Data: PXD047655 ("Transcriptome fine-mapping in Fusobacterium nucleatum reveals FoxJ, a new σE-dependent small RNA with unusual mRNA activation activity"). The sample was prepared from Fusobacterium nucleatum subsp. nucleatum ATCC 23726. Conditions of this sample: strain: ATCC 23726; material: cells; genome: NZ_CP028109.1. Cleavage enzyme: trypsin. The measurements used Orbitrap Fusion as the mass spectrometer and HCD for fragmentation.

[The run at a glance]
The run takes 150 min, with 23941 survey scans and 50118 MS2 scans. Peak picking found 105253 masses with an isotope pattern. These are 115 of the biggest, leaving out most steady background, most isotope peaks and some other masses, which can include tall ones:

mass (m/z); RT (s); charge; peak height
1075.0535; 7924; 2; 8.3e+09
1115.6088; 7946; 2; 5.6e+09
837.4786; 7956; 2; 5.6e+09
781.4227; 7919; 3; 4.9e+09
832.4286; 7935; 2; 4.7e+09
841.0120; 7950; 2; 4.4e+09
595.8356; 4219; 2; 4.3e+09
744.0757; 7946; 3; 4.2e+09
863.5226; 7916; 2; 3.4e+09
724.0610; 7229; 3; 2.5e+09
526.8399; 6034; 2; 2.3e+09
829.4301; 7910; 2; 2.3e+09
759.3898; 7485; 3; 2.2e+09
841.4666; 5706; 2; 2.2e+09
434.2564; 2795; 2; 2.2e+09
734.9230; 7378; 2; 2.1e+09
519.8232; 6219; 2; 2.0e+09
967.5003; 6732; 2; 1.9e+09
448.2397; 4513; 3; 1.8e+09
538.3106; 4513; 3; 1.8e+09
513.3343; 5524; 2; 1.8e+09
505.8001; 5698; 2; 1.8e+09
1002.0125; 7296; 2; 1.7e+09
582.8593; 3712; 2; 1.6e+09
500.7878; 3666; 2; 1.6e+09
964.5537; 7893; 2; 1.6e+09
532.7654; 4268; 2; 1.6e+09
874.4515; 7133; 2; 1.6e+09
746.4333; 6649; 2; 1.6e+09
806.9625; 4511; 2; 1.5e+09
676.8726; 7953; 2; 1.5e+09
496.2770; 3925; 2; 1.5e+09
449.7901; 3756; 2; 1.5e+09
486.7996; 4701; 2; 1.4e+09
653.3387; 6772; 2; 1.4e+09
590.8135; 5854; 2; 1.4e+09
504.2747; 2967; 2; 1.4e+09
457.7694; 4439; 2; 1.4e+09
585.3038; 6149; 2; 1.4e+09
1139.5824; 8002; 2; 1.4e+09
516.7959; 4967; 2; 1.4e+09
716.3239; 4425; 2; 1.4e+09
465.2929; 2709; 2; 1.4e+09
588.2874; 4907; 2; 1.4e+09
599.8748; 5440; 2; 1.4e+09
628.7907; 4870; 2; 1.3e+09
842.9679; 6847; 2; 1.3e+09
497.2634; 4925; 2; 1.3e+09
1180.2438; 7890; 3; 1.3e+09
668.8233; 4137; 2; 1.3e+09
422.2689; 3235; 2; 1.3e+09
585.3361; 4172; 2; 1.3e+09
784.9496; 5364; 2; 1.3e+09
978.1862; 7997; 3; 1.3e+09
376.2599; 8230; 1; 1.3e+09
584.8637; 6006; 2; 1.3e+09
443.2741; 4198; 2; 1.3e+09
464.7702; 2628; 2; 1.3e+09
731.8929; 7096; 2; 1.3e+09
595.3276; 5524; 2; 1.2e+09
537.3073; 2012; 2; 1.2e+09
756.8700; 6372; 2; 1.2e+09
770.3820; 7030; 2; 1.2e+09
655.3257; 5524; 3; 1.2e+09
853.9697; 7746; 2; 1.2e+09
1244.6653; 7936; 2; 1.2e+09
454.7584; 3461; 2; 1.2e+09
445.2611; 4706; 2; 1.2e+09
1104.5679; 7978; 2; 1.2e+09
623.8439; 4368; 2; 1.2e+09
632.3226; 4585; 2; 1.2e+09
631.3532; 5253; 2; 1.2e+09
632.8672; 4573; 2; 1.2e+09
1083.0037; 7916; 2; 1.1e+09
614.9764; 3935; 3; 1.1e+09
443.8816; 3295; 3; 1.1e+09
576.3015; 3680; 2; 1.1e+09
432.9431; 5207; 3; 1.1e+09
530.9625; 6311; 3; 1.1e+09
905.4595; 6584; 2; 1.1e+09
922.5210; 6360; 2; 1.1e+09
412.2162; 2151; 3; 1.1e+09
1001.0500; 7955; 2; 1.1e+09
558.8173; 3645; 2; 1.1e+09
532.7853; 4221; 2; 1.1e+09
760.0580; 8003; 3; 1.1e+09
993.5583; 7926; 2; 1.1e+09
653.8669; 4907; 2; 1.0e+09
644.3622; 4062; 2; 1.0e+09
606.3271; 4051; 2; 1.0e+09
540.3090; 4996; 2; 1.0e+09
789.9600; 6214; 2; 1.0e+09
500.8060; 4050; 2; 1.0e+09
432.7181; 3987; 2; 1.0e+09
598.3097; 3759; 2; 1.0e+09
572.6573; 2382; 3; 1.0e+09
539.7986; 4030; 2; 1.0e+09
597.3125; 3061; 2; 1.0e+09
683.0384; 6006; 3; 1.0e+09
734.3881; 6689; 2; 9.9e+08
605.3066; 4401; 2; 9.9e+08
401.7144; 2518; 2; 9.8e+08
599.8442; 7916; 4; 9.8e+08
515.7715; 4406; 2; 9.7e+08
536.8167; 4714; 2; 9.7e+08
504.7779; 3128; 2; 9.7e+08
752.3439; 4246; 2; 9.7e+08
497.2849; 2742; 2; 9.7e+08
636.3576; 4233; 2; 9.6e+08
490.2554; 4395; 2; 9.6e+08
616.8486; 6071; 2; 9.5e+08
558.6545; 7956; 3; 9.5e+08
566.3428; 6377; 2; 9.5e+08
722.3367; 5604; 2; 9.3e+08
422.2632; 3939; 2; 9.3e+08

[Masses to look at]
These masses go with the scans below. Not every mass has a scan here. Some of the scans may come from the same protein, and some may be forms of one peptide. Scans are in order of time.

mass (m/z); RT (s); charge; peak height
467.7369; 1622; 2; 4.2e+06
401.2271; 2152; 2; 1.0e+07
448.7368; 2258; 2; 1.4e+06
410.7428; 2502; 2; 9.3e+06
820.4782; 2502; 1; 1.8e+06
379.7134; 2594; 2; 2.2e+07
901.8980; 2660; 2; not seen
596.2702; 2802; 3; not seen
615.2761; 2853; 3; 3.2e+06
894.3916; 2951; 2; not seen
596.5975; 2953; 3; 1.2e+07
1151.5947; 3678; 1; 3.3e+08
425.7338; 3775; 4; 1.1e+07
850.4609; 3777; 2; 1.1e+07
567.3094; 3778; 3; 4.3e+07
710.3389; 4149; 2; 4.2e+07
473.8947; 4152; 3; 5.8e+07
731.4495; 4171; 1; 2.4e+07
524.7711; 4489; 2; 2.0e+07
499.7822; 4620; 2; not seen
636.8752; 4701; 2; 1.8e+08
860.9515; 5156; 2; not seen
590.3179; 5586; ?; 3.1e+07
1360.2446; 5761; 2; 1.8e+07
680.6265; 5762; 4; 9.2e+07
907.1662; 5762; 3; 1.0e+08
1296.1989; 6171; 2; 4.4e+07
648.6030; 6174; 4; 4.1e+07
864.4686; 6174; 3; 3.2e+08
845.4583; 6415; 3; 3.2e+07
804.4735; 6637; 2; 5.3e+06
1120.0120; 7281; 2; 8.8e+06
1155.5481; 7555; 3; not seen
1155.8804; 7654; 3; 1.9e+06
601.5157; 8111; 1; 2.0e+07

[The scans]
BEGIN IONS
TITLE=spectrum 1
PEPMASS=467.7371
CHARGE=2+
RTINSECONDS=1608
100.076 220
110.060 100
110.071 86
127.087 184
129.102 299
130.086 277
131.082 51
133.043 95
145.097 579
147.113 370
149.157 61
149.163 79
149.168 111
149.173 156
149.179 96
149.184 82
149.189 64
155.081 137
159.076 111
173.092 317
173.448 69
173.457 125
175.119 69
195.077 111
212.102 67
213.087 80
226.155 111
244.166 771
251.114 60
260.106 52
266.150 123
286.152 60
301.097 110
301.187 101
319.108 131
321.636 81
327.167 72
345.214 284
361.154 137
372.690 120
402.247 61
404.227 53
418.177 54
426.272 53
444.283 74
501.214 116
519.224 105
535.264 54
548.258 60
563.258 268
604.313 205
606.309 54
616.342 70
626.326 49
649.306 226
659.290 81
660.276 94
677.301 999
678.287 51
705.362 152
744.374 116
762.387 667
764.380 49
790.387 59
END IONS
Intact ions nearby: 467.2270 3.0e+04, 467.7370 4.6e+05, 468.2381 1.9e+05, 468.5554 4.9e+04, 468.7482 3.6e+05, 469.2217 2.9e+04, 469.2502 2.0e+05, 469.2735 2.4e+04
Interpreted peaks:
y2 244.17
y7 762.39
a2 145.10
y1 147.11
b2 173.09
y1-18 129.10
y3 345.21
y1-17 130.09
y5 604.31
y6 705.36
b2-18 155.08
TC(cam)V internal 361.15
GTC(cam) internal 319.11
y7-18^2 372.69
y7-18 744.37
TG internal 159.08
y2-18 226.16
GTC(cam)-18 internal 301.10
immonium C(cam) 133.04
y4 444.28
b3-18 212.10
GTC(cam)V internal 418.18
y4-18 426.27
C(cam)V internal 260.11
TG-28 internal 131.08
Putative IDs:
* ATGTC(cam)VTPK: 0.99

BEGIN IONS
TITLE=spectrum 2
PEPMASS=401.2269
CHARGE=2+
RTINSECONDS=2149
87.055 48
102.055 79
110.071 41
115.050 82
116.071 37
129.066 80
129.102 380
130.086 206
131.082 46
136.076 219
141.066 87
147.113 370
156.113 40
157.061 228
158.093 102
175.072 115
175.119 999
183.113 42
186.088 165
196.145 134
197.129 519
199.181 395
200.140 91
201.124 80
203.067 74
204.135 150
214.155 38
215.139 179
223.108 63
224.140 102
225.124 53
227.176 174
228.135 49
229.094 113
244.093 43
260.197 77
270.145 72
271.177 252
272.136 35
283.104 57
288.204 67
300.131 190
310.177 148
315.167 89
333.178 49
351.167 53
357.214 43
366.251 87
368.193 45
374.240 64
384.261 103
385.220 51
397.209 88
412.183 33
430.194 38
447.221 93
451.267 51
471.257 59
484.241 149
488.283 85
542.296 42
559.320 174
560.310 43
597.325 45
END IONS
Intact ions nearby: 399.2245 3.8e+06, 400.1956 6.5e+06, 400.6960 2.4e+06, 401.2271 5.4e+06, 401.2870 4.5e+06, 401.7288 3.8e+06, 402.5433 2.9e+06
Interpreted peaks:
y1-18 129.10
y1 147.11
y1-17 130.09
y2 204.14
b2-18 224.14
y4 447.22
y3-18 315.17
immonium E 102.06
b2-17 225.12
b4-18 451.27
y3 333.18
immonium N 87.06
y5 560.31
y5-18 542.30
a2 214.16
y4-17 430.19
Putative IDs:
* QLINEGK: 0.95

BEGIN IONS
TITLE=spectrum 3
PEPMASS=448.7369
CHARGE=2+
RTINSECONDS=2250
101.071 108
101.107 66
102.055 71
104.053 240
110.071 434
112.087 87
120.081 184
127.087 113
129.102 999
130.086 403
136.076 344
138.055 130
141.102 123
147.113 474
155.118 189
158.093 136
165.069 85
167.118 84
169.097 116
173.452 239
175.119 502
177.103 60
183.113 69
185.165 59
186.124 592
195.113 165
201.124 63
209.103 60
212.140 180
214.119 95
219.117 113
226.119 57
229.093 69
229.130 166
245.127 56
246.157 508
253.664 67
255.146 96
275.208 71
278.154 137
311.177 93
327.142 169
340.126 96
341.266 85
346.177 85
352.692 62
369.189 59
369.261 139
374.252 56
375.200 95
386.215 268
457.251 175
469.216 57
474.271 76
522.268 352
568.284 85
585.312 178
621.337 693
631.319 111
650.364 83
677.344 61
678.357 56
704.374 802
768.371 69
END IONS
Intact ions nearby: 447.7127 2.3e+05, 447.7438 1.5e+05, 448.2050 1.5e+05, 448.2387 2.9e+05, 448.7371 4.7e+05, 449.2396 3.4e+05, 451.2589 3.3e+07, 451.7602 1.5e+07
Interpreted peaks:
y6-64 704.37
y5 621.34
y2 246.16
y1 175.12
b4 522.27
immonium M 104.05
immonium F 120.08
b2-64 212.14
y2-17 229.13
y1-17 158.09
b3 375.20
y5^2 311.18
immonium R-17 112.09
immonium E 102.06
y6 768.37
a1 101.11
Putative IDs:
* KM(ox)VFEAR: 0.99

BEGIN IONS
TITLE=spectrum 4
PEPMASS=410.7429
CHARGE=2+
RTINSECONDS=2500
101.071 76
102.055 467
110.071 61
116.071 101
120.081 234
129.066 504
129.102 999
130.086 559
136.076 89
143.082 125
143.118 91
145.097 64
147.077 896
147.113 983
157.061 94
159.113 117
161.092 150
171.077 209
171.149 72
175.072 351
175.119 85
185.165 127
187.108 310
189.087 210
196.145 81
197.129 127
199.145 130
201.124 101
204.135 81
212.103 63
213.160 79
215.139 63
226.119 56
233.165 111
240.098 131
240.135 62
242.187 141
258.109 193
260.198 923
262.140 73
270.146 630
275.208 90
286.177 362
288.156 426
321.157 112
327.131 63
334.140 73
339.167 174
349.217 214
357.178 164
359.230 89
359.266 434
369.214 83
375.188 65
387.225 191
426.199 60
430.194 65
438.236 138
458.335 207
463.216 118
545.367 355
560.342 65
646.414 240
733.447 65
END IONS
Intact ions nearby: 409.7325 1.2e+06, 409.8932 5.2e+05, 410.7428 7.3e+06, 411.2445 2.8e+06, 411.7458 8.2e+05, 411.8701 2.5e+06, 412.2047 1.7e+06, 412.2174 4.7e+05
Interpreted peaks:
y1-18 129.10
y1 147.11
y2 260.20
a2 147.08
TSV-18 internal 270.15
y1-17 130.09
y3 359.27
TSV internal 288.16
SVV internal 286.18
y5 545.37
b2 175.07
y6 646.41
y4 458.34
b3-18 258.11
TSVV internal 387.23
y2-18 242.19
b2-18 157.06
y7 733.45
STSV internal 375.19
Putative IDs:
* SSTSVVLK: 0.99

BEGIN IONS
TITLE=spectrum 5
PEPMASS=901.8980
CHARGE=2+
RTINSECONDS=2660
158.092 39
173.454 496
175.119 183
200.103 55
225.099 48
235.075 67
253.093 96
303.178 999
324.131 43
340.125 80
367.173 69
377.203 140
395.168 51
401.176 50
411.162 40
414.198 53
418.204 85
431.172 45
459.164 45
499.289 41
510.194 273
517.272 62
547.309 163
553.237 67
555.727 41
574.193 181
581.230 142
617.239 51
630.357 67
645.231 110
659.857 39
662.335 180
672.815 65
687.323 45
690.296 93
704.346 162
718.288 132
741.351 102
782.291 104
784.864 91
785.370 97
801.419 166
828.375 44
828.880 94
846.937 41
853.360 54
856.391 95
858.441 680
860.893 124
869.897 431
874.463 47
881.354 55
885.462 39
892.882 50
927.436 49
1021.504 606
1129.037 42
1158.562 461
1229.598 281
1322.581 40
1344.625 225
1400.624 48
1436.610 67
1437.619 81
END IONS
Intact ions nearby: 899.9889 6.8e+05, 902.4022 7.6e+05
Interpreted peaks:
y3 303.18
y9 858.44
y10 1021.50
y11 1158.56
parent-64^2 869.90
y12 1229.60
b5-64 510.19
y13 1344.63
y1 175.12
b5 574.19
y8 801.42
b6-64 581.23
b7-64 718.29
b6 645.23
b7 782.29
y14^2 741.35
y15^2 M+1 785.37
HD internal 253.09
y15^2 784.86
y4 418.20
b14-64 M+1 1437.62
SHD internal 340.13
y6 630.36
b14-64 1436.61
b2 235.08
y13^2 672.82
y5 517.27
b8-64 881.35
b4-64 395.17
parent-18^2 892.88
y4-17 401.18
SH internal 225.10
b4 459.16
a4 431.17
y16^2 828.38
HDA internal 324.13
SHDA internal 411.16
y1-17 158.09
Putative IDs:
* M(ox)SSHDAHYGGNLVDGAR: 0.99

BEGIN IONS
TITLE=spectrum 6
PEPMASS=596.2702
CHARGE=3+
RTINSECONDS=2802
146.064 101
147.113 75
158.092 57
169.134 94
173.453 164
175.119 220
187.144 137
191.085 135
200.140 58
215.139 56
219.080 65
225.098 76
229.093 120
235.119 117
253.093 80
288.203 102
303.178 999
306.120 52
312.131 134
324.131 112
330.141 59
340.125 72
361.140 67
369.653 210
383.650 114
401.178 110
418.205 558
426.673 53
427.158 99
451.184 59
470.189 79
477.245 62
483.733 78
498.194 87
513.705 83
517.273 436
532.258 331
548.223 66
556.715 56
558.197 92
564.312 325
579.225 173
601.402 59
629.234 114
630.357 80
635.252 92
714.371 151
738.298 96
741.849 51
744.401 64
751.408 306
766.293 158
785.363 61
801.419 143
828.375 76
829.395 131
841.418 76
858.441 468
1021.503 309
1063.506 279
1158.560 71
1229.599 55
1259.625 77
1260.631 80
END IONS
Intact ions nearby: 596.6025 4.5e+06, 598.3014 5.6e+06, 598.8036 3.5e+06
Against scan 5, this peptide measures about 15.99 Da lighter. The peaks in common include scan 5's y5, y6, y8, y9, y10, y11, y12 and y16^2. Shifted by that mass: that scan's b2 to 219.08, b5 to 558.20, b6 to 629.23, b7 to 766.29.
Interpreted peaks:
y3 303.18
y4 418.21
y9 858.44
y5 517.27
y10 1021.50
y1 175.12
b11^2 579.23
b7 766.29
y8 801.42
a2 191.09
SSH internal 312.13
GGN internal 229.09
b7^2 383.65
b6 629.23
HDA internal 324.13
y4-17 401.18
SSHD internal 427.16
a7 738.30
b5 558.20
HD internal 253.09
y6 630.36
SH internal 225.10
y9-17 841.42
y16^2 828.38
SHD internal 340.13
y11 1158.56
b2 219.08
y7 744.40
y1-17 158.09
y12 1229.60
Putative IDs:
* MSSHDAHYGGNLVDGAR: 0.99

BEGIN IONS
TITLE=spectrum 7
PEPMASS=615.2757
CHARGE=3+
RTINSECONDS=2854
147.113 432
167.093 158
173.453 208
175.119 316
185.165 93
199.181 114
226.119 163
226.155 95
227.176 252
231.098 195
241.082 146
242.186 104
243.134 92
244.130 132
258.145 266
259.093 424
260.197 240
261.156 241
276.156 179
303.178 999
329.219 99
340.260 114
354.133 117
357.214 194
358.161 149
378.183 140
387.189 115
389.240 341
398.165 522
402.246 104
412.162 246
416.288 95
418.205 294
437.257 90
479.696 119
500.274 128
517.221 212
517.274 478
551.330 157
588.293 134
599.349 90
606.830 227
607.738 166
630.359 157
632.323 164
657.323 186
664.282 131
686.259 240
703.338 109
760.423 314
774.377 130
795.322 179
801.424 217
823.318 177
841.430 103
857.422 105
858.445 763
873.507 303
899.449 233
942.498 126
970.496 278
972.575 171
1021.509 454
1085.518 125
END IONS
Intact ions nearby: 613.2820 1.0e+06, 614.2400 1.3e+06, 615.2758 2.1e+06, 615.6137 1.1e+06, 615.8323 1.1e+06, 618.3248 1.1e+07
Relative to scan 6, this peptide measures about 57.02 Da heavier. Recurring here: scan 6's y1, y3, y4, y5, y6, y8, y9 and y10. Moved by the same mass, divided by the ion's charge: that scan's b6 to 686.26, b7 to 823.32, b7^2 to 412.16, b11^2 to 607.74.
Interpreted peaks:
y3 303.18
y9 858.45
y5 517.27
y10 1021.51
y1 175.12
y4 418.21
b7^2 412.16
b6 686.26
y8 801.42
a7 795.32
b7 823.32
b11^2 607.74
y6 630.36
b12^2 664.28
Putative IDs:
* MSSH(cam)DAHYGGNLVDGAR: 0.55
* (cam)-MSSHDAHYGGNLVDGAR: 0.10
Same sequence; the site is what is uncertain.

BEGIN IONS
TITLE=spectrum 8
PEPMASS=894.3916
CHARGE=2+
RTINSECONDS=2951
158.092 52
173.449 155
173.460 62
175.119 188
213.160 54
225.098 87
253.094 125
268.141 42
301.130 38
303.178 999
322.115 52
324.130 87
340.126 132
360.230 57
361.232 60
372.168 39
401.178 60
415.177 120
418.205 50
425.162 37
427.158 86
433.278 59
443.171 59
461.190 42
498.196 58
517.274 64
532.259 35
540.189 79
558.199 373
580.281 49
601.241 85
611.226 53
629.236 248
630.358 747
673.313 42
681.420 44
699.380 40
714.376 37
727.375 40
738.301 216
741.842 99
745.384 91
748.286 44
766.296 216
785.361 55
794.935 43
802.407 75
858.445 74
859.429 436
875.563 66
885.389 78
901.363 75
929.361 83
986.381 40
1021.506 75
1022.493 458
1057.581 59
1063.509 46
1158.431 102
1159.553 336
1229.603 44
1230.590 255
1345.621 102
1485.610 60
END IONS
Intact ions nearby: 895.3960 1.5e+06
Compared with scan 6, this peptide measures about 0.98 Da heavier. Shared peaks include that scan's b5, b6, b7, y1, y3, y4, y5 and y6. Shifted by that mass: scan 6's y7 to 745.38, y8 to 802.41, y9 to 859.43, y10 to 1022.49, y11 to 1159.55.
Interpreted peaks:
y3 303.18
y6 630.36
y10 1022.49
y9 859.43
b5 558.20
y11 1159.55
y12 1230.59
b6 629.24
b7 766.30
a7 738.30
y1 175.12
SHD internal 340.13
HD internal 253.09
a4 415.18
y13 1345.62
b11 1158.43
y14^2 741.84
y7 745.38
HDA internal 324.13
SH internal 225.10
SSHD internal 427.16
a6 601.24
b8 929.36
b5-18 540.19
parent-18^2 885.39
y8 802.41
a8 901.36
y5 517.27
y4-17 401.18
b14 1485.61
b4 443.17
y15^2 785.36
LV internal 213.16
b6-18 611.23
SHD-18 internal 322.12
y1-17 158.09
y4 418.21
y11^2 580.28
b7-18 748.29
HDAH internal 461.19
y13^2 673.31
b9 986.38
y7-18 727.38
AHY internal 372.17
HY internal 301.13
b4-18 425.16
Putative IDs:
* MSSHDAHYGGN(deam)LVDGAR: 0.99

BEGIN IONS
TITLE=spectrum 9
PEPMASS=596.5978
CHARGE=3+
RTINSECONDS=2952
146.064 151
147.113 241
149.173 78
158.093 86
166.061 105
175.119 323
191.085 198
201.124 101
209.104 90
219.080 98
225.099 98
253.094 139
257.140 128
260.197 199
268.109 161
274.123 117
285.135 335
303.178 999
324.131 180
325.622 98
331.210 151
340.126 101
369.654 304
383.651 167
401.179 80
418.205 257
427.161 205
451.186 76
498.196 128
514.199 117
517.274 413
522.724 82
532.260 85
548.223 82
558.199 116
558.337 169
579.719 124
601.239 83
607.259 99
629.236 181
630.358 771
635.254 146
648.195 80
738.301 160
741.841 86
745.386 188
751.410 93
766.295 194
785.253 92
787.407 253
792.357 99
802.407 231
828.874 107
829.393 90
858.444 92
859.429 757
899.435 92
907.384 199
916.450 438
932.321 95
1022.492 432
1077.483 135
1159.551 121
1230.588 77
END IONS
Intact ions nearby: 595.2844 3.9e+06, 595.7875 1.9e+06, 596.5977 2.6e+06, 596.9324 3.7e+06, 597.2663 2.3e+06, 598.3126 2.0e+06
Same neutral mass as scan 8, in a different charge state and at about the same time. Shared peaks include that scan's y6, y7, y8, y9, y10, y11, y12 and y14^2.
Interpreted peaks:
y3 303.18
y6 630.36
y9 859.43
y10 1022.49
y5 517.27
y1 175.12
y4 418.21
y8 802.41
SSHD internal 427.16
a2 191.09
b7 766.30
y7 745.39
b6 629.24
HDA internal 324.13
b7^2 383.65
a7 738.30
HD internal 253.09
b11^2 579.72
y11 1159.55
b5 558.20
y16^2 828.87
SHD internal 340.13
SH internal 225.10
b2 219.08
AH internal 209.10
y1-17 158.09
y14^2 741.84
a6 601.24
y4-17 401.18
y12 1230.59
Putative IDs:
* MSSHDAHYGGN(deam)LVDGAR: 0.99

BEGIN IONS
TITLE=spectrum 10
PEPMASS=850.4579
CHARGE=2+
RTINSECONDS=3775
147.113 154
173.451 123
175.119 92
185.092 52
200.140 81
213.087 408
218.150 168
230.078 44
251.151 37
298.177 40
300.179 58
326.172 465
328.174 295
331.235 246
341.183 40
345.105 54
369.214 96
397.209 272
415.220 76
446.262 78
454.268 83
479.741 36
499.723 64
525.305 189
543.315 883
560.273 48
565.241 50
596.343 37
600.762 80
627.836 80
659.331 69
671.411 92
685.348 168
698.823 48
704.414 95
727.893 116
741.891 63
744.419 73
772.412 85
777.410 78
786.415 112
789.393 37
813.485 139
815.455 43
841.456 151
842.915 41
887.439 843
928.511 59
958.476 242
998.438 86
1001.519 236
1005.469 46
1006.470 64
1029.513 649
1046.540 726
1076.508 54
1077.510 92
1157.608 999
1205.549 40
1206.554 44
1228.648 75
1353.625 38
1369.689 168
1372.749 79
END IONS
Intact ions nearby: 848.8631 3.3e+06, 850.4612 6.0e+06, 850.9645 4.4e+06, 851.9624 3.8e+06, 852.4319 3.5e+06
Interpreted peaks:
b11 1157.61
y5 543.32
b8 887.44
b10 1029.51
PDL internal 326.17
PD internal 213.09
b3 328.17
PDLA internal 397.21
y3 331.24
b9 958.48
a10 1001.52
y5-18 525.31
b13 1369.69
y2 218.15
b13^2 685.35
y1 147.11
parent-18^2 841.46
y8 813.49
y6 671.41
b7 772.41
KPDL internal 454.27
y2-18 200.14
b12^2 627.84
y13 1372.75
y4 446.26
b15^2 777.41
a7 744.42
b6 659.33
b14^2 741.89
y9 928.51
a3 300.18
PS internal 185.09
PSFID internal 560.27
KPD internal 341.18
b9^2 479.74
Putative IDs:
* GNRPSFIDAAKPDLAK: 0.99

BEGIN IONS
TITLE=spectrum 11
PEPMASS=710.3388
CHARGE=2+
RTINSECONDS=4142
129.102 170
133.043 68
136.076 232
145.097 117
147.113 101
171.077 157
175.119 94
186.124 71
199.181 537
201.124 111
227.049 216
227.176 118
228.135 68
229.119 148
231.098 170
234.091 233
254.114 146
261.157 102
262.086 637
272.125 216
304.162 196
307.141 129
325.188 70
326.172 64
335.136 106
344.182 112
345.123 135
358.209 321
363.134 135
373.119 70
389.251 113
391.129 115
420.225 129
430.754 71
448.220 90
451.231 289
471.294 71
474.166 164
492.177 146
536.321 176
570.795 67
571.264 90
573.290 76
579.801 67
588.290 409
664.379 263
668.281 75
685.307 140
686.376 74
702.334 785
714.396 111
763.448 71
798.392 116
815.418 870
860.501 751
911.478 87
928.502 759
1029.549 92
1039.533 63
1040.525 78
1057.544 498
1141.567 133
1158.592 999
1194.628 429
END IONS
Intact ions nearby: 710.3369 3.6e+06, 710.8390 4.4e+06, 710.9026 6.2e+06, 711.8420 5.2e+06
Interpreted peaks:
y9 1158.59
y6 815.42
y5 702.33
y7 928.50
b2 262.09
y8 1057.54
y4 588.29
y3 451.23
a2 234.09
y2 304.16
TE internal 231.10
b4-18 474.17
b4 492.18
y5-17 685.31
b3-18 345.12
b3 363.13
y9-17 1141.57
y6-17 798.39
C(cam)TE internal 391.13
TEL internal 344.18
a3 335.14
y4-17 571.26
y7-17 911.48
y8-17 1040.53
C(cam)TE-18 internal 373.12
immonium C(cam) 133.04
LN internal 228.14
y9-18^2 570.80
y9^2 579.80
TEL-18 internal 326.17
y8-18 1039.53
Putative IDs:
* TC(cam)TELLNHFRE: 0.99
Another precursor seems to contribute: IIGGGYPVGAFGGKK, 2+, precursor 710.90. Ions: y1 147.11, b2 227.18, y4 389.25, y5 536.32, y7 664.38, y8 763.45, y9 860.50, y13 1194.63

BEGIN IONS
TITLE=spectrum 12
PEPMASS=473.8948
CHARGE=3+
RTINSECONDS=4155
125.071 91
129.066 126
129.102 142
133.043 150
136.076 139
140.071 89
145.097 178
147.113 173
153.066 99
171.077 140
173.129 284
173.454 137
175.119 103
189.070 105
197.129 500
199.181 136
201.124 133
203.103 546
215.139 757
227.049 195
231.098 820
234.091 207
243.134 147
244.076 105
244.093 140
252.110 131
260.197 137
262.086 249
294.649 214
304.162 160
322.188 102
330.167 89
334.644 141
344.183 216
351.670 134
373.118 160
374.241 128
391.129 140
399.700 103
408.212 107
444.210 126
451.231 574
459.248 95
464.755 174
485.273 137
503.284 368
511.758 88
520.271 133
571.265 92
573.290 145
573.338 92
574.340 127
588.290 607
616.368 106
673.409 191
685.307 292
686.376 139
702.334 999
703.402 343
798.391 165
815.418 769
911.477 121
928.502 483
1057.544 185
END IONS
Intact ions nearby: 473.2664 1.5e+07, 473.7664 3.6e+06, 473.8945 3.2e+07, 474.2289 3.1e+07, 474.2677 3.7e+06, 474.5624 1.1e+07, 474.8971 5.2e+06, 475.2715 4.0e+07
The same neutral mass as scan 11, at another charge and at about the same time. Shared peaks include scan 11's b2, y2, y3, y4, y5, y6, y7 and y8.
Interpreted peaks:
y5 702.33
TE internal 231.10
y6 815.42
EL-28 internal 215.14
y4 588.29
y3 451.23
TE-28 internal 203.10
y7 928.50
y5-17 685.31
b2 262.09
TEL internal 344.18
y4^2 294.65
a2 234.09
y8 1057.54
y7^2 464.76
y6-17 798.39
C(cam)TE-18 internal 373.12
y2 304.16
immonium C(cam) 133.04
EL internal 243.13
C(cam)TE internal 391.13
y5^2 351.67
y8-18^2 520.27
NH internal 252.11
y7-17 911.48
y6^2 408.21
b2-18 244.08
y6-17^2 399.70
y4-17 571.27
Putative IDs:
* TC(cam)TELLNHFRE: 0.99

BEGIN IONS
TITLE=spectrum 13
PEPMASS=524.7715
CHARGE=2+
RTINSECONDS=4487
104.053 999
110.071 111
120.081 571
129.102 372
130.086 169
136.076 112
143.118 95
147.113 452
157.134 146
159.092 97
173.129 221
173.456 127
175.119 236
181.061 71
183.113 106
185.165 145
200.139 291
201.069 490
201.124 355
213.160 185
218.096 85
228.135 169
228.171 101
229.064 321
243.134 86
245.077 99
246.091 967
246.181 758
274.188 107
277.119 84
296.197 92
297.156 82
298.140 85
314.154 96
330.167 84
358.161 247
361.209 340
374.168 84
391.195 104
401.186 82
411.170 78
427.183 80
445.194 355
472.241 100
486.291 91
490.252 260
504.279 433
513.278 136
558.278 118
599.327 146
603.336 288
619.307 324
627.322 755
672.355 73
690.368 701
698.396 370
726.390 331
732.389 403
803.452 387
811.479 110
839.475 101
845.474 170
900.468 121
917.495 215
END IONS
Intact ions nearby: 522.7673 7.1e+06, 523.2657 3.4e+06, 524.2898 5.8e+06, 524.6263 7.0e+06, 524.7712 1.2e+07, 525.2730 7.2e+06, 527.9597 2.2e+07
Interpreted peaks:
immonium M 104.05
b2 246.09
y2 246.18
y6 690.37
y1 147.11
y7 803.45
y1-18 129.10
LS internal 201.12
SLED internal 445.19
y3 361.21
b2-17 229.06
NL-28 internal 200.14
y5 603.34
y4 490.25
LED internal 358.16
LS-28 internal 173.13
y8 917.50
NL internal 228.14
y1-17 130.09
y8-17 900.47
LS-18 internal 183.11
y2-18 228.17
y4-18 472.24
ED internal 245.08
LE internal 243.13
a2 218.10
SLE internal 330.17
y6-18 672.36
Putative IDs:
* MNLSLEDVK: 0.99
Another precursor seems to contribute: IRENNVIIDISER, 3+, precursor 524.29. Ions: y1 175.12, y3 391.20, y4 504.28, b4 513.28, y5 619.31, b5 627.32, b6 726.39, y6 732.39, b7 839.48, y7 845.47

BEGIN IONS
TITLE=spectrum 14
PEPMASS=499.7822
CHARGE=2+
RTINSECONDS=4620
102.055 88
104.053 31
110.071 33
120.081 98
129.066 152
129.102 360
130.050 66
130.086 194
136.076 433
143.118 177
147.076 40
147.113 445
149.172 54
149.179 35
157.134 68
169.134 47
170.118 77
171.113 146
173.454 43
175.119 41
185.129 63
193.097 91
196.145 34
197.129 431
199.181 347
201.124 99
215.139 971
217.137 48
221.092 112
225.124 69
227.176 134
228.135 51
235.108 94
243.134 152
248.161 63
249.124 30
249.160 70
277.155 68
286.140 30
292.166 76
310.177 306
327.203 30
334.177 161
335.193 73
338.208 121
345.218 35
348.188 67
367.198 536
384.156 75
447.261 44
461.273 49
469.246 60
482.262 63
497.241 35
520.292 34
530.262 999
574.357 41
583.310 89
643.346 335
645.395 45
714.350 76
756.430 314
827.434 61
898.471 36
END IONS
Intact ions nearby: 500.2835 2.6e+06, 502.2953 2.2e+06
Interpreted peaks:
y4 530.26
a2 215.14
y3 367.20
y1 147.11
immonium Y 136.08
y1-18 129.10
IL-28 internal 199.18
y5 643.35
y6 756.43
y2 310.18
y1-17 130.09
IYG internal 334.18
b2 243.13
IL internal 227.18
b3-18 338.21
YG internal 221.09
YG-28 internal 193.10
a1 102.06
y2-18 292.17
YGY internal 384.16
IY-28 internal 249.16
b2-18 225.12
IY internal 277.16
LIYG internal 447.26
IYGY internal 497.24
Putative IDs:
* EILIYGYK: 0.99

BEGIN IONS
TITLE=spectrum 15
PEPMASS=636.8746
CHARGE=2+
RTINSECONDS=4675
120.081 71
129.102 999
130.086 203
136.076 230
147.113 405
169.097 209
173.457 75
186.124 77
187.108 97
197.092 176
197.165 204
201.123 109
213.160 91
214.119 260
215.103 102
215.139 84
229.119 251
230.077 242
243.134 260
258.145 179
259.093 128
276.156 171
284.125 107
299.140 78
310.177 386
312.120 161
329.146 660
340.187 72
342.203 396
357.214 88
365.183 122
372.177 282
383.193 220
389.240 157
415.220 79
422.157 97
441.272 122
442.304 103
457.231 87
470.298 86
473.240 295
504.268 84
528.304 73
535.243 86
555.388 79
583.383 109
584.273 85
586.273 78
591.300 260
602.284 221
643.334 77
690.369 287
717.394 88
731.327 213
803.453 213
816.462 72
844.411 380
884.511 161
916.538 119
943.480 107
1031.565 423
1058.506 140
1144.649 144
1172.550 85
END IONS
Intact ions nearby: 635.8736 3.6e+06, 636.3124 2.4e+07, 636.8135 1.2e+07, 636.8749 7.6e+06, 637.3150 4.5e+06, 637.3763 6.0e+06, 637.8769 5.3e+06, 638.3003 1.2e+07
Interpreted peaks:
y1-18 129.10
y9 1031.57
y1 147.11
IDL internal 342.20
y6 690.37
y5 591.30
y7 803.45
y1-17 130.09
y2-18 258.15
y2 276.16
b8 884.51
y3 389.24
y10 1144.65
DLIV internal 441.27
y8 916.54
b5 583.38
a4 442.30
b3 357.21
b4 470.30
y4 504.27
IVSD internal 415.22
a5 555.39
b3-17 340.19
Putative IDs:
* KIDLIVSDIEK: 0.99
Another precursor seems to contribute: VNDVLEEYYK, 2+, precursor 636.31. Ions: b2 214.12, y2 310.18, b3 329.15, y3 473.24, y4 602.28, y5 731.33, y6 844.41, y7 943.48, y8 1058.51, y9 1172.55

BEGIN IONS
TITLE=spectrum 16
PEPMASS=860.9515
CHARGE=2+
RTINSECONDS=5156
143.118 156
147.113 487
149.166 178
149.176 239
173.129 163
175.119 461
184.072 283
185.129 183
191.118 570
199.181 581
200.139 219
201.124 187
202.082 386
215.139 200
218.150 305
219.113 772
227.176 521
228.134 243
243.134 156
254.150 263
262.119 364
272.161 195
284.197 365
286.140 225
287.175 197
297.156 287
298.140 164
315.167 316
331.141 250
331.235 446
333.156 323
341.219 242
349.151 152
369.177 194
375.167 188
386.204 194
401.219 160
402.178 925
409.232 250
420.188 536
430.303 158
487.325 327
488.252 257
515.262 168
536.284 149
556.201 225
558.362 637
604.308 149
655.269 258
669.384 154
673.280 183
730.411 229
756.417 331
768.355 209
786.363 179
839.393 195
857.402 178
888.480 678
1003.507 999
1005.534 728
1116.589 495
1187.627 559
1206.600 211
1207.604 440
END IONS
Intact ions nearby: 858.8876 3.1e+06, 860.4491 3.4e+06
Interpreted peaks:
y11 1003.51
b4-18 402.18
b2 219.11
y10 888.48
y6 558.36
a2 191.12
y13 1187.63
b4 420.19
y12 1116.59
y1 147.11
y3 331.24
NS internal 202.08
VLA internal 284.20
FN internal 262.12
y5 487.33
b3 333.16
NSI internal 315.17
y2 218.15
NSI-18 internal 297.16
NS-18 internal 184.07
SIA-18 internal 254.15
FNS-18 internal 331.14
AGV internal 228.13
AGVL internal 341.22
y8 730.41
LN(deam)G internal 286.14
y2-18 200.14
SIA internal 272.16
NSIA internal 386.20
y2-17 201.12
IA internal 185.13
b5-18 515.26
y4 430.30
FNS internal 349.15
b6 604.31
Putative IDs:
* AFNSIALN(deam)GTGDAGVLAK picked at isotope +1: 0.90

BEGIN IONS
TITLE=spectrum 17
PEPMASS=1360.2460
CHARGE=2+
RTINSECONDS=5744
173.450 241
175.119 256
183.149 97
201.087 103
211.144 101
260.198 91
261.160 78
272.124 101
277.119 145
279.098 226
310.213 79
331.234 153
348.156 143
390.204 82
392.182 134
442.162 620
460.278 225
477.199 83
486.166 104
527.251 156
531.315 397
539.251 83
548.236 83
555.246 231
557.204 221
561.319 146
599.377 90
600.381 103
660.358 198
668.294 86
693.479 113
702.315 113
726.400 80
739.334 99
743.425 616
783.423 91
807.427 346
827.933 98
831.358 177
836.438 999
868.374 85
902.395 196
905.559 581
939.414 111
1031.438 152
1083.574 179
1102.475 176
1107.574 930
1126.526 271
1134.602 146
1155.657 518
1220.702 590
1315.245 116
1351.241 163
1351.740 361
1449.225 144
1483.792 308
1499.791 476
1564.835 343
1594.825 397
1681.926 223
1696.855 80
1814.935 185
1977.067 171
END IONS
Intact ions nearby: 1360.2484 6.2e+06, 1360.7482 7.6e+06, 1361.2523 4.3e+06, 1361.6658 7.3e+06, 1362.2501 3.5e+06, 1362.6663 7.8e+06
Interpreted peaks:
y6 743.43
b11 1220.70
b8 905.56
y10 1155.66
y14 1499.79
parent-17^2 1351.74
b15 1564.84
y1 175.12
y17 1814.94
b19 1977.07
parent-18^2 1351.24
b6 693.48
b2-17 211.14
y6-17 726.40
IVP internal 310.21
Putative IDs:
* KVIVPRPDISDSAADVLAEPIVVC(cam)R: 0.90

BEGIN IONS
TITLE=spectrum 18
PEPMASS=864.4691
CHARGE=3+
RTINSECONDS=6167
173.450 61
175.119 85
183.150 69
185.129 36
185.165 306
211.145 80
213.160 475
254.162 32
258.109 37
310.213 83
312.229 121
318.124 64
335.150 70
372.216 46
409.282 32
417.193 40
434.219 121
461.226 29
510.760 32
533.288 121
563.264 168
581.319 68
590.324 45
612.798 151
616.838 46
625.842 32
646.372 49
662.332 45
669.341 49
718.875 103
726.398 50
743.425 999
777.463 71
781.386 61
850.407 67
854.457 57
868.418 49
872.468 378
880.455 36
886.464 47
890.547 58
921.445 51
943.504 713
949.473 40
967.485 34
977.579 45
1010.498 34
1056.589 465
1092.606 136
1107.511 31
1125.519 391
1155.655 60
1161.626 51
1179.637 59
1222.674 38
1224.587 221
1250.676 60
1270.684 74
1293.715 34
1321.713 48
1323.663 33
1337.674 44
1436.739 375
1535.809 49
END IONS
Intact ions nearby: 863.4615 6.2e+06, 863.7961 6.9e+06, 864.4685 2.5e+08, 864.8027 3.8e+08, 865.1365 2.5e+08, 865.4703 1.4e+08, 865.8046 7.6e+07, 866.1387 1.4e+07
Against scan 17, the neutral mass is about 128.09 Da lighter. The peaks in common include scan 17's y1, y6 and y10. Moved by the same mass: that scan's b8 to 777.46 (b7 here), b11 to 1092.61 (b10 here), b15 to 1436.74 (b14 here).
Interpreted peaks:
y6 743.43
y8 943.50
b2 213.16
y9 1056.59
y7 872.47
b14 1436.74
a2 185.17
b10 1092.61
y4 533.29
y3 434.22
b3 312.23
b14^2 718.88
y1 175.12
IVP internal 310.21
PI internal 211.15
y11 1270.68
b7 777.46
y2 335.15
PI-28 internal 183.15
b11-18^2 581.32
y2-17 318.12
b12 1250.68
y10 1155.66
b11 1179.64
b8 890.55
y7-18 854.46
b11-18 1161.63
y6-17 726.40
b15 1535.81
y5 646.37
b13 1321.71
y6^2 372.22
b12-18^2 616.84
b11^2 590.32
b9 977.58
y3-17 417.19
a12 1222.67
AAD internal 258.11
LA internal 185.13
a13 1293.72
PR internal 254.16
b12^2 625.84
b4 409.28
Putative IDs:
* VIVPRPDISDSAADVLAEPIVVC(cam)R: 0.99

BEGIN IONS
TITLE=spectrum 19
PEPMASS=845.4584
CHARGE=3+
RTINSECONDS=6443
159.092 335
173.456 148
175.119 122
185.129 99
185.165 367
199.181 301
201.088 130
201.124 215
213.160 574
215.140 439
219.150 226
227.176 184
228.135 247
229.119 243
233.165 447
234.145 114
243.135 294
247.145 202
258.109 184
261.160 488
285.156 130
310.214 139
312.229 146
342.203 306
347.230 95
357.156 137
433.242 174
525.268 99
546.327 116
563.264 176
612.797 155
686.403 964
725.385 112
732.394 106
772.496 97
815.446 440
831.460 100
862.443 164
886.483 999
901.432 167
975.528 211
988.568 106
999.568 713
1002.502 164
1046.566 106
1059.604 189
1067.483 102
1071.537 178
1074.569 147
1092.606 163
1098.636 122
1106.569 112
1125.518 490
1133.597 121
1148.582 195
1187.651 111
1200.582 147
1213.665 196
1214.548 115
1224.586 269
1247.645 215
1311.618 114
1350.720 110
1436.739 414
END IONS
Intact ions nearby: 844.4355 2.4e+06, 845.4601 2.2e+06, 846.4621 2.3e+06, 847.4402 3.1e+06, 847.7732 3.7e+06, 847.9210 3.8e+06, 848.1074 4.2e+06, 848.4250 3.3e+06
Against scan 18, the neutral mass is about 57.03 Da lighter. Recurring here: scan 18's b2, b3, b10, b14 and y1. Shifted by that mass: that scan's y6 to 686.40, y7 to 815.45, y8 to 886.48, y9 to 999.57, y10 to 1098.64.
Interpreted peaks:
y8 886.48
y6 686.40
y9 999.57
b2 213.16
y7 815.45
b14 1436.74
a2 185.17
y11 1213.67
AAD internal 258.11
b10 1092.61
b3 312.23
IVP internal 310.21
y1 175.12
y10 1098.64
Putative IDs:
* VIVPRPDISDSAADVLAEPIVVCR: 0.90

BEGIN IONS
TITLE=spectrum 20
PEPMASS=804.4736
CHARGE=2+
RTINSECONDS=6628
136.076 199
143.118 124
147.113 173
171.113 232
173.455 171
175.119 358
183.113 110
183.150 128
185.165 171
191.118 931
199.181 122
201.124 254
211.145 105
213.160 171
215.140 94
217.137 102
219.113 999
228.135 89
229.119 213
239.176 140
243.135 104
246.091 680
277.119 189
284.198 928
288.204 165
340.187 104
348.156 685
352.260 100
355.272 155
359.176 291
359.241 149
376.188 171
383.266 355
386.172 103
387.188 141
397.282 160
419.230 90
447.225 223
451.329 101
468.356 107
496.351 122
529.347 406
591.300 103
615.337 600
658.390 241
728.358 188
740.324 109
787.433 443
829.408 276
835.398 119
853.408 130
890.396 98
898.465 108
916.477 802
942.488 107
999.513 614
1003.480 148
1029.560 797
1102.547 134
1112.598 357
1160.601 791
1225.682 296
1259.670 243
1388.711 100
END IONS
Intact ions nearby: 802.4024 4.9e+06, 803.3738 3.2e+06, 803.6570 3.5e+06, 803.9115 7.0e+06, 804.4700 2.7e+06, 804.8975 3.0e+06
Interpreted peaks:
b3 284.20
y9 999.51
y10 1112.60
b4 383.27
y11 1225.68
y7 829.41
b2 171.11
y6 728.36
y1 147.11
LLGI internal 397.28
a4 355.27
a2 143.12
b5 496.35
a5 468.36
y8 942.49
y5 591.30
Putative IDs:
* GLLVLLGITHEDSIK: 0.99
Another precursor seems to contribute: MNLFVLC(cam)DPIEEK, 2+, precursor 804.40. Ions: b2 246.09, b3 359.18, y5 615.34, y7 890.40, y8 1003.48, y9 1102.55

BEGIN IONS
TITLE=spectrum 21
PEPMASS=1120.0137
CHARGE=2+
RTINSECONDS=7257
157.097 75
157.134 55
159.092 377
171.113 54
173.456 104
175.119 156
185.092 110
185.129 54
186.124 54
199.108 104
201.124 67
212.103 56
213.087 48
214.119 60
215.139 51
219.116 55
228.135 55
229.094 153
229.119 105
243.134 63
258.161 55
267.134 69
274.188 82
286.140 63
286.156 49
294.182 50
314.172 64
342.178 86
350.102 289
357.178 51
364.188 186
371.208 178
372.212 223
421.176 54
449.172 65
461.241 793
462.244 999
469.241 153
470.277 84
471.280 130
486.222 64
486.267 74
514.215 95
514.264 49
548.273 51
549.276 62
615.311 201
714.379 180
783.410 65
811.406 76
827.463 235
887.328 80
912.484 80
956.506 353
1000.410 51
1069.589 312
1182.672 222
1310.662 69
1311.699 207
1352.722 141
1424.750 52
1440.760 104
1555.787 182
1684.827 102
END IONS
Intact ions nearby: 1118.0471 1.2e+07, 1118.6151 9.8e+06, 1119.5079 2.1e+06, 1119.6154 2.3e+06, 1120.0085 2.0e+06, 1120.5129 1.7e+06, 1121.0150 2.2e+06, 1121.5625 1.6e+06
Interpreted peaks: none made
Putative IDs: unknown

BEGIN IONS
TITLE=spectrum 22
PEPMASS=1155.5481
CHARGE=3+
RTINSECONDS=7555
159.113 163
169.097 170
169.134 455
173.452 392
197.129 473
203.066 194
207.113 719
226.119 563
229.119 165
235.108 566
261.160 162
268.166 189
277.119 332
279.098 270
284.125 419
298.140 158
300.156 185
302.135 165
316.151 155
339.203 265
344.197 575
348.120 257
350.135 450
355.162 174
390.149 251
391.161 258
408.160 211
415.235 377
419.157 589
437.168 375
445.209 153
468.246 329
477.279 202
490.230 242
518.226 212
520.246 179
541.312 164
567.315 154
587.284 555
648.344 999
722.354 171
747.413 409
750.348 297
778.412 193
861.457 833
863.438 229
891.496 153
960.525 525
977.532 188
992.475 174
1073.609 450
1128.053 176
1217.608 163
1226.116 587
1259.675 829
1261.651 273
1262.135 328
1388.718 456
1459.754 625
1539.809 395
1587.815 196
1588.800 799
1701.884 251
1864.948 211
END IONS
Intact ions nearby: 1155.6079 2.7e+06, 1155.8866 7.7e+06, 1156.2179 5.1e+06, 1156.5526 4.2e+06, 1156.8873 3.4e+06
Interpreted peaks:
y6 648.34
y8 861.46
y12 1259.68
y15 1588.80
a2 207.11
y14 1459.75
b4-18 419.16
y23^2 1226.12
PVF internal 344.20
b2 235.11
PVFAGD internal 587.28
y9 960.53
PV internal 197.13
y13 1388.72
PV-28 internal 169.13
b3 350.14
y10 1073.61
DSV-18 internal 284.13
y7 747.41
APVF internal 415.24
b4 437.17
EF internal 277.12
YD internal 279.10
FAGD internal 391.16
EFM-18 internal 390.15
y16 1701.88
b5-18 518.23
y17 1864.95
EFM internal 408.16
y4 477.28
DS internal 203.07
APV internal 268.17
GEI internal 300.16
y21^2 1128.05
AP internal 169.10
VE internal 229.12
DSV internal 302.14
y23-17^2 1217.61
SVE-18 internal 298.14
SVE internal 316.15
Putative IDs:
* AYDSVEFMAPVFAGDYIEAEGEIVNVGNSSRK: 0.99

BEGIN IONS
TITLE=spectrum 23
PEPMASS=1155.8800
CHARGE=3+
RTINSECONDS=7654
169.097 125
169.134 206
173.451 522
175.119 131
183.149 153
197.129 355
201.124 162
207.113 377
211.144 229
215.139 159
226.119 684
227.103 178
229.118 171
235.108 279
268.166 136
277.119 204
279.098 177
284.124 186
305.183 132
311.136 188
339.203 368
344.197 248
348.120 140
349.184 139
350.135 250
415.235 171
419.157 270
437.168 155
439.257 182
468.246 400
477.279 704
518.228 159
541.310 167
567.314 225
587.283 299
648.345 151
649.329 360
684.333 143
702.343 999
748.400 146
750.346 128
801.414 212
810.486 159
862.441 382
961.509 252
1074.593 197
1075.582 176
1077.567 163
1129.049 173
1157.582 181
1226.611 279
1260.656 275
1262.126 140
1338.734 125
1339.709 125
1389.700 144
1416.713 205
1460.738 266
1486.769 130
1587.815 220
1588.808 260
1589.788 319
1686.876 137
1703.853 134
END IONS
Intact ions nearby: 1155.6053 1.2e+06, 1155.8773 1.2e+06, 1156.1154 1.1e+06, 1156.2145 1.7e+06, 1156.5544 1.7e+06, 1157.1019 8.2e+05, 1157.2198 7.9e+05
Compared with scan 22, the neutral mass is about 1.00 Da heavier. The peaks in common include that scan's b2, b3, b4 and y4. Moved by the same mass: that scan's y6 to 649.33, y7 to 748.40, y8 to 862.44, y9 to 961.51, y10 to 1074.59.
Interpreted peaks:
y4 477.28
y8 862.44
a2 207.11
y6 649.33
y15 1589.79
PVFAGD internal 587.28
y23^2 1226.61
b2 235.11
y12 1260.66
b4-18 419.16
y14 1460.74
y9 961.51
b3 350.14
PVF internal 344.20
y10 1074.59
APVF internal 415.24
b5-18 518.23
b4 437.17
y7 748.40
y13 1389.70
y24^2 1262.13
APV internal 268.17
Putative IDs:
* AYDSVEFMAPVFAGDYIEAEGEIVNVGN(deam)SSRK: 0.90

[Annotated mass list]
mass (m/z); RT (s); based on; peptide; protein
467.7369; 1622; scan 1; ATGTC(cam)VTPK; kal
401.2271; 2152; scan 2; QLINEGK; Transporter, MotA/TolQ/ExbB proton channel family protein (D5RCU3)
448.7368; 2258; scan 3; KM(ox)VFEAR; kal
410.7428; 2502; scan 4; SSTSVVLK; Transporter, MotA/TolQ/ExbB proton channel family protein (D5RCU3)
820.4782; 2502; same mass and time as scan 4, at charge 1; SSTSVVLK; Transporter, MotA/TolQ/ExbB proton channel family protein (D5RCU3)
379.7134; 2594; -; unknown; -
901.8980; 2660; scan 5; M(ox)SSHDAHYGGNLVDGAR; kal
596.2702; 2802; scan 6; MSSHDAHYGGNLVDGAR; kal
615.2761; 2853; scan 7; MSSH(cam)DAHYGGNLVDGAR (uncertain); kal, if the peptide is right
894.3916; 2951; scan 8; MSSHDAHYGGN(deam)LVDGAR; kal
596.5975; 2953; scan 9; MSSHDAHYGGN(deam)LVDGAR; kal
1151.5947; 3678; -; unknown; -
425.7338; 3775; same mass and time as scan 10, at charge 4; GNRPSFIDAAKPDLAK; dtd
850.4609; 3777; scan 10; GNRPSFIDAAKPDLAK; dtd
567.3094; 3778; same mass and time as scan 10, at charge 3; GNRPSFIDAAKPDLAK; dtd
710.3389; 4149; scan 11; TC(cam)TELLNHFRE; Transporter, MotA/TolQ/ExbB proton channel family protein (D5RCU3)
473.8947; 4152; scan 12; TC(cam)TELLNHFRE; Transporter, MotA/TolQ/ExbB proton channel family protein (D5RCU3)
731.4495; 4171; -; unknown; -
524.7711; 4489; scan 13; MNLSLEDVK; dtd
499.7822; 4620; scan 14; EILIYGYK; Transporter, MotA/TolQ/ExbB proton channel family protein (D5RCU3)
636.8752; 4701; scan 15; KIDLIVSDIEK; Transporter, MotA/TolQ/ExbB proton channel family protein (D5RCU3)
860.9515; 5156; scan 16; AFNSIALN(deam)GTGDAGVLAK picked at isotope +1; Transporter, MotA/TolQ/ExbB proton channel family protein (D5RCU3)
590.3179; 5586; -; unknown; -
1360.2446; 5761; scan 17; KVIVPRPDISDSAADVLAEPIVVC(cam)R; kal
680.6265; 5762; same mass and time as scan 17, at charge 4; KVIVPRPDISDSAADVLAEPIVVC(cam)R; kal
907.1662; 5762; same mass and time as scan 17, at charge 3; KVIVPRPDISDSAADVLAEPIVVC(cam)R; kal
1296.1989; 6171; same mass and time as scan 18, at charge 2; VIVPRPDISDSAADVLAEPIVVC(cam)R; kal
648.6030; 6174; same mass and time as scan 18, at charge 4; VIVPRPDISDSAADVLAEPIVVC(cam)R; kal
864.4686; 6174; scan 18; VIVPRPDISDSAADVLAEPIVVC(cam)R; kal
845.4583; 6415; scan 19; VIVPRPDISDSAADVLAEPIVVCR; kal
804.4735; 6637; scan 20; GLLVLLGITHEDSIK; dtd
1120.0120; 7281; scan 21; unknown; -
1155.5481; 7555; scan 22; AYDSVEFMAPVFAGDYIEAEGEIVNVGNSSRK; kal
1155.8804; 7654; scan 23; AYDSVEFMAPVFAGDYIEAEGEIVNVGN(deam)SSRK; kal
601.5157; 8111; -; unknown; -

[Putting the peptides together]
- Scans 1, 3, 5, 6, 8, 9, 17, 18, 19, 22 and 23: 6 peptides of 3-aminobutyryl-CoA ammonia lyase (kal, Q8RHX1). These scans cover residues 9-25 and 50-121 of its 128 residues. Scan 7 may belong here too.
- Scans 2, 4, 11, 12, 14, 15 and 16: 6 peptides of Transporter, MotA/TolQ/ExbB proton channel family protein (HMPREF0397_1028, D5RCU3). These scans cover residues 49-55, 68-83, 136-153 and 182-203 of its 203 residues.
- Scans 10, 13 and 20: 3 peptides of D-aminoacyl-tRNA deacylase (dtd, Q8RGF0). These scans cover residues 26-40, 62-70 and 88-103 of its 151 residues.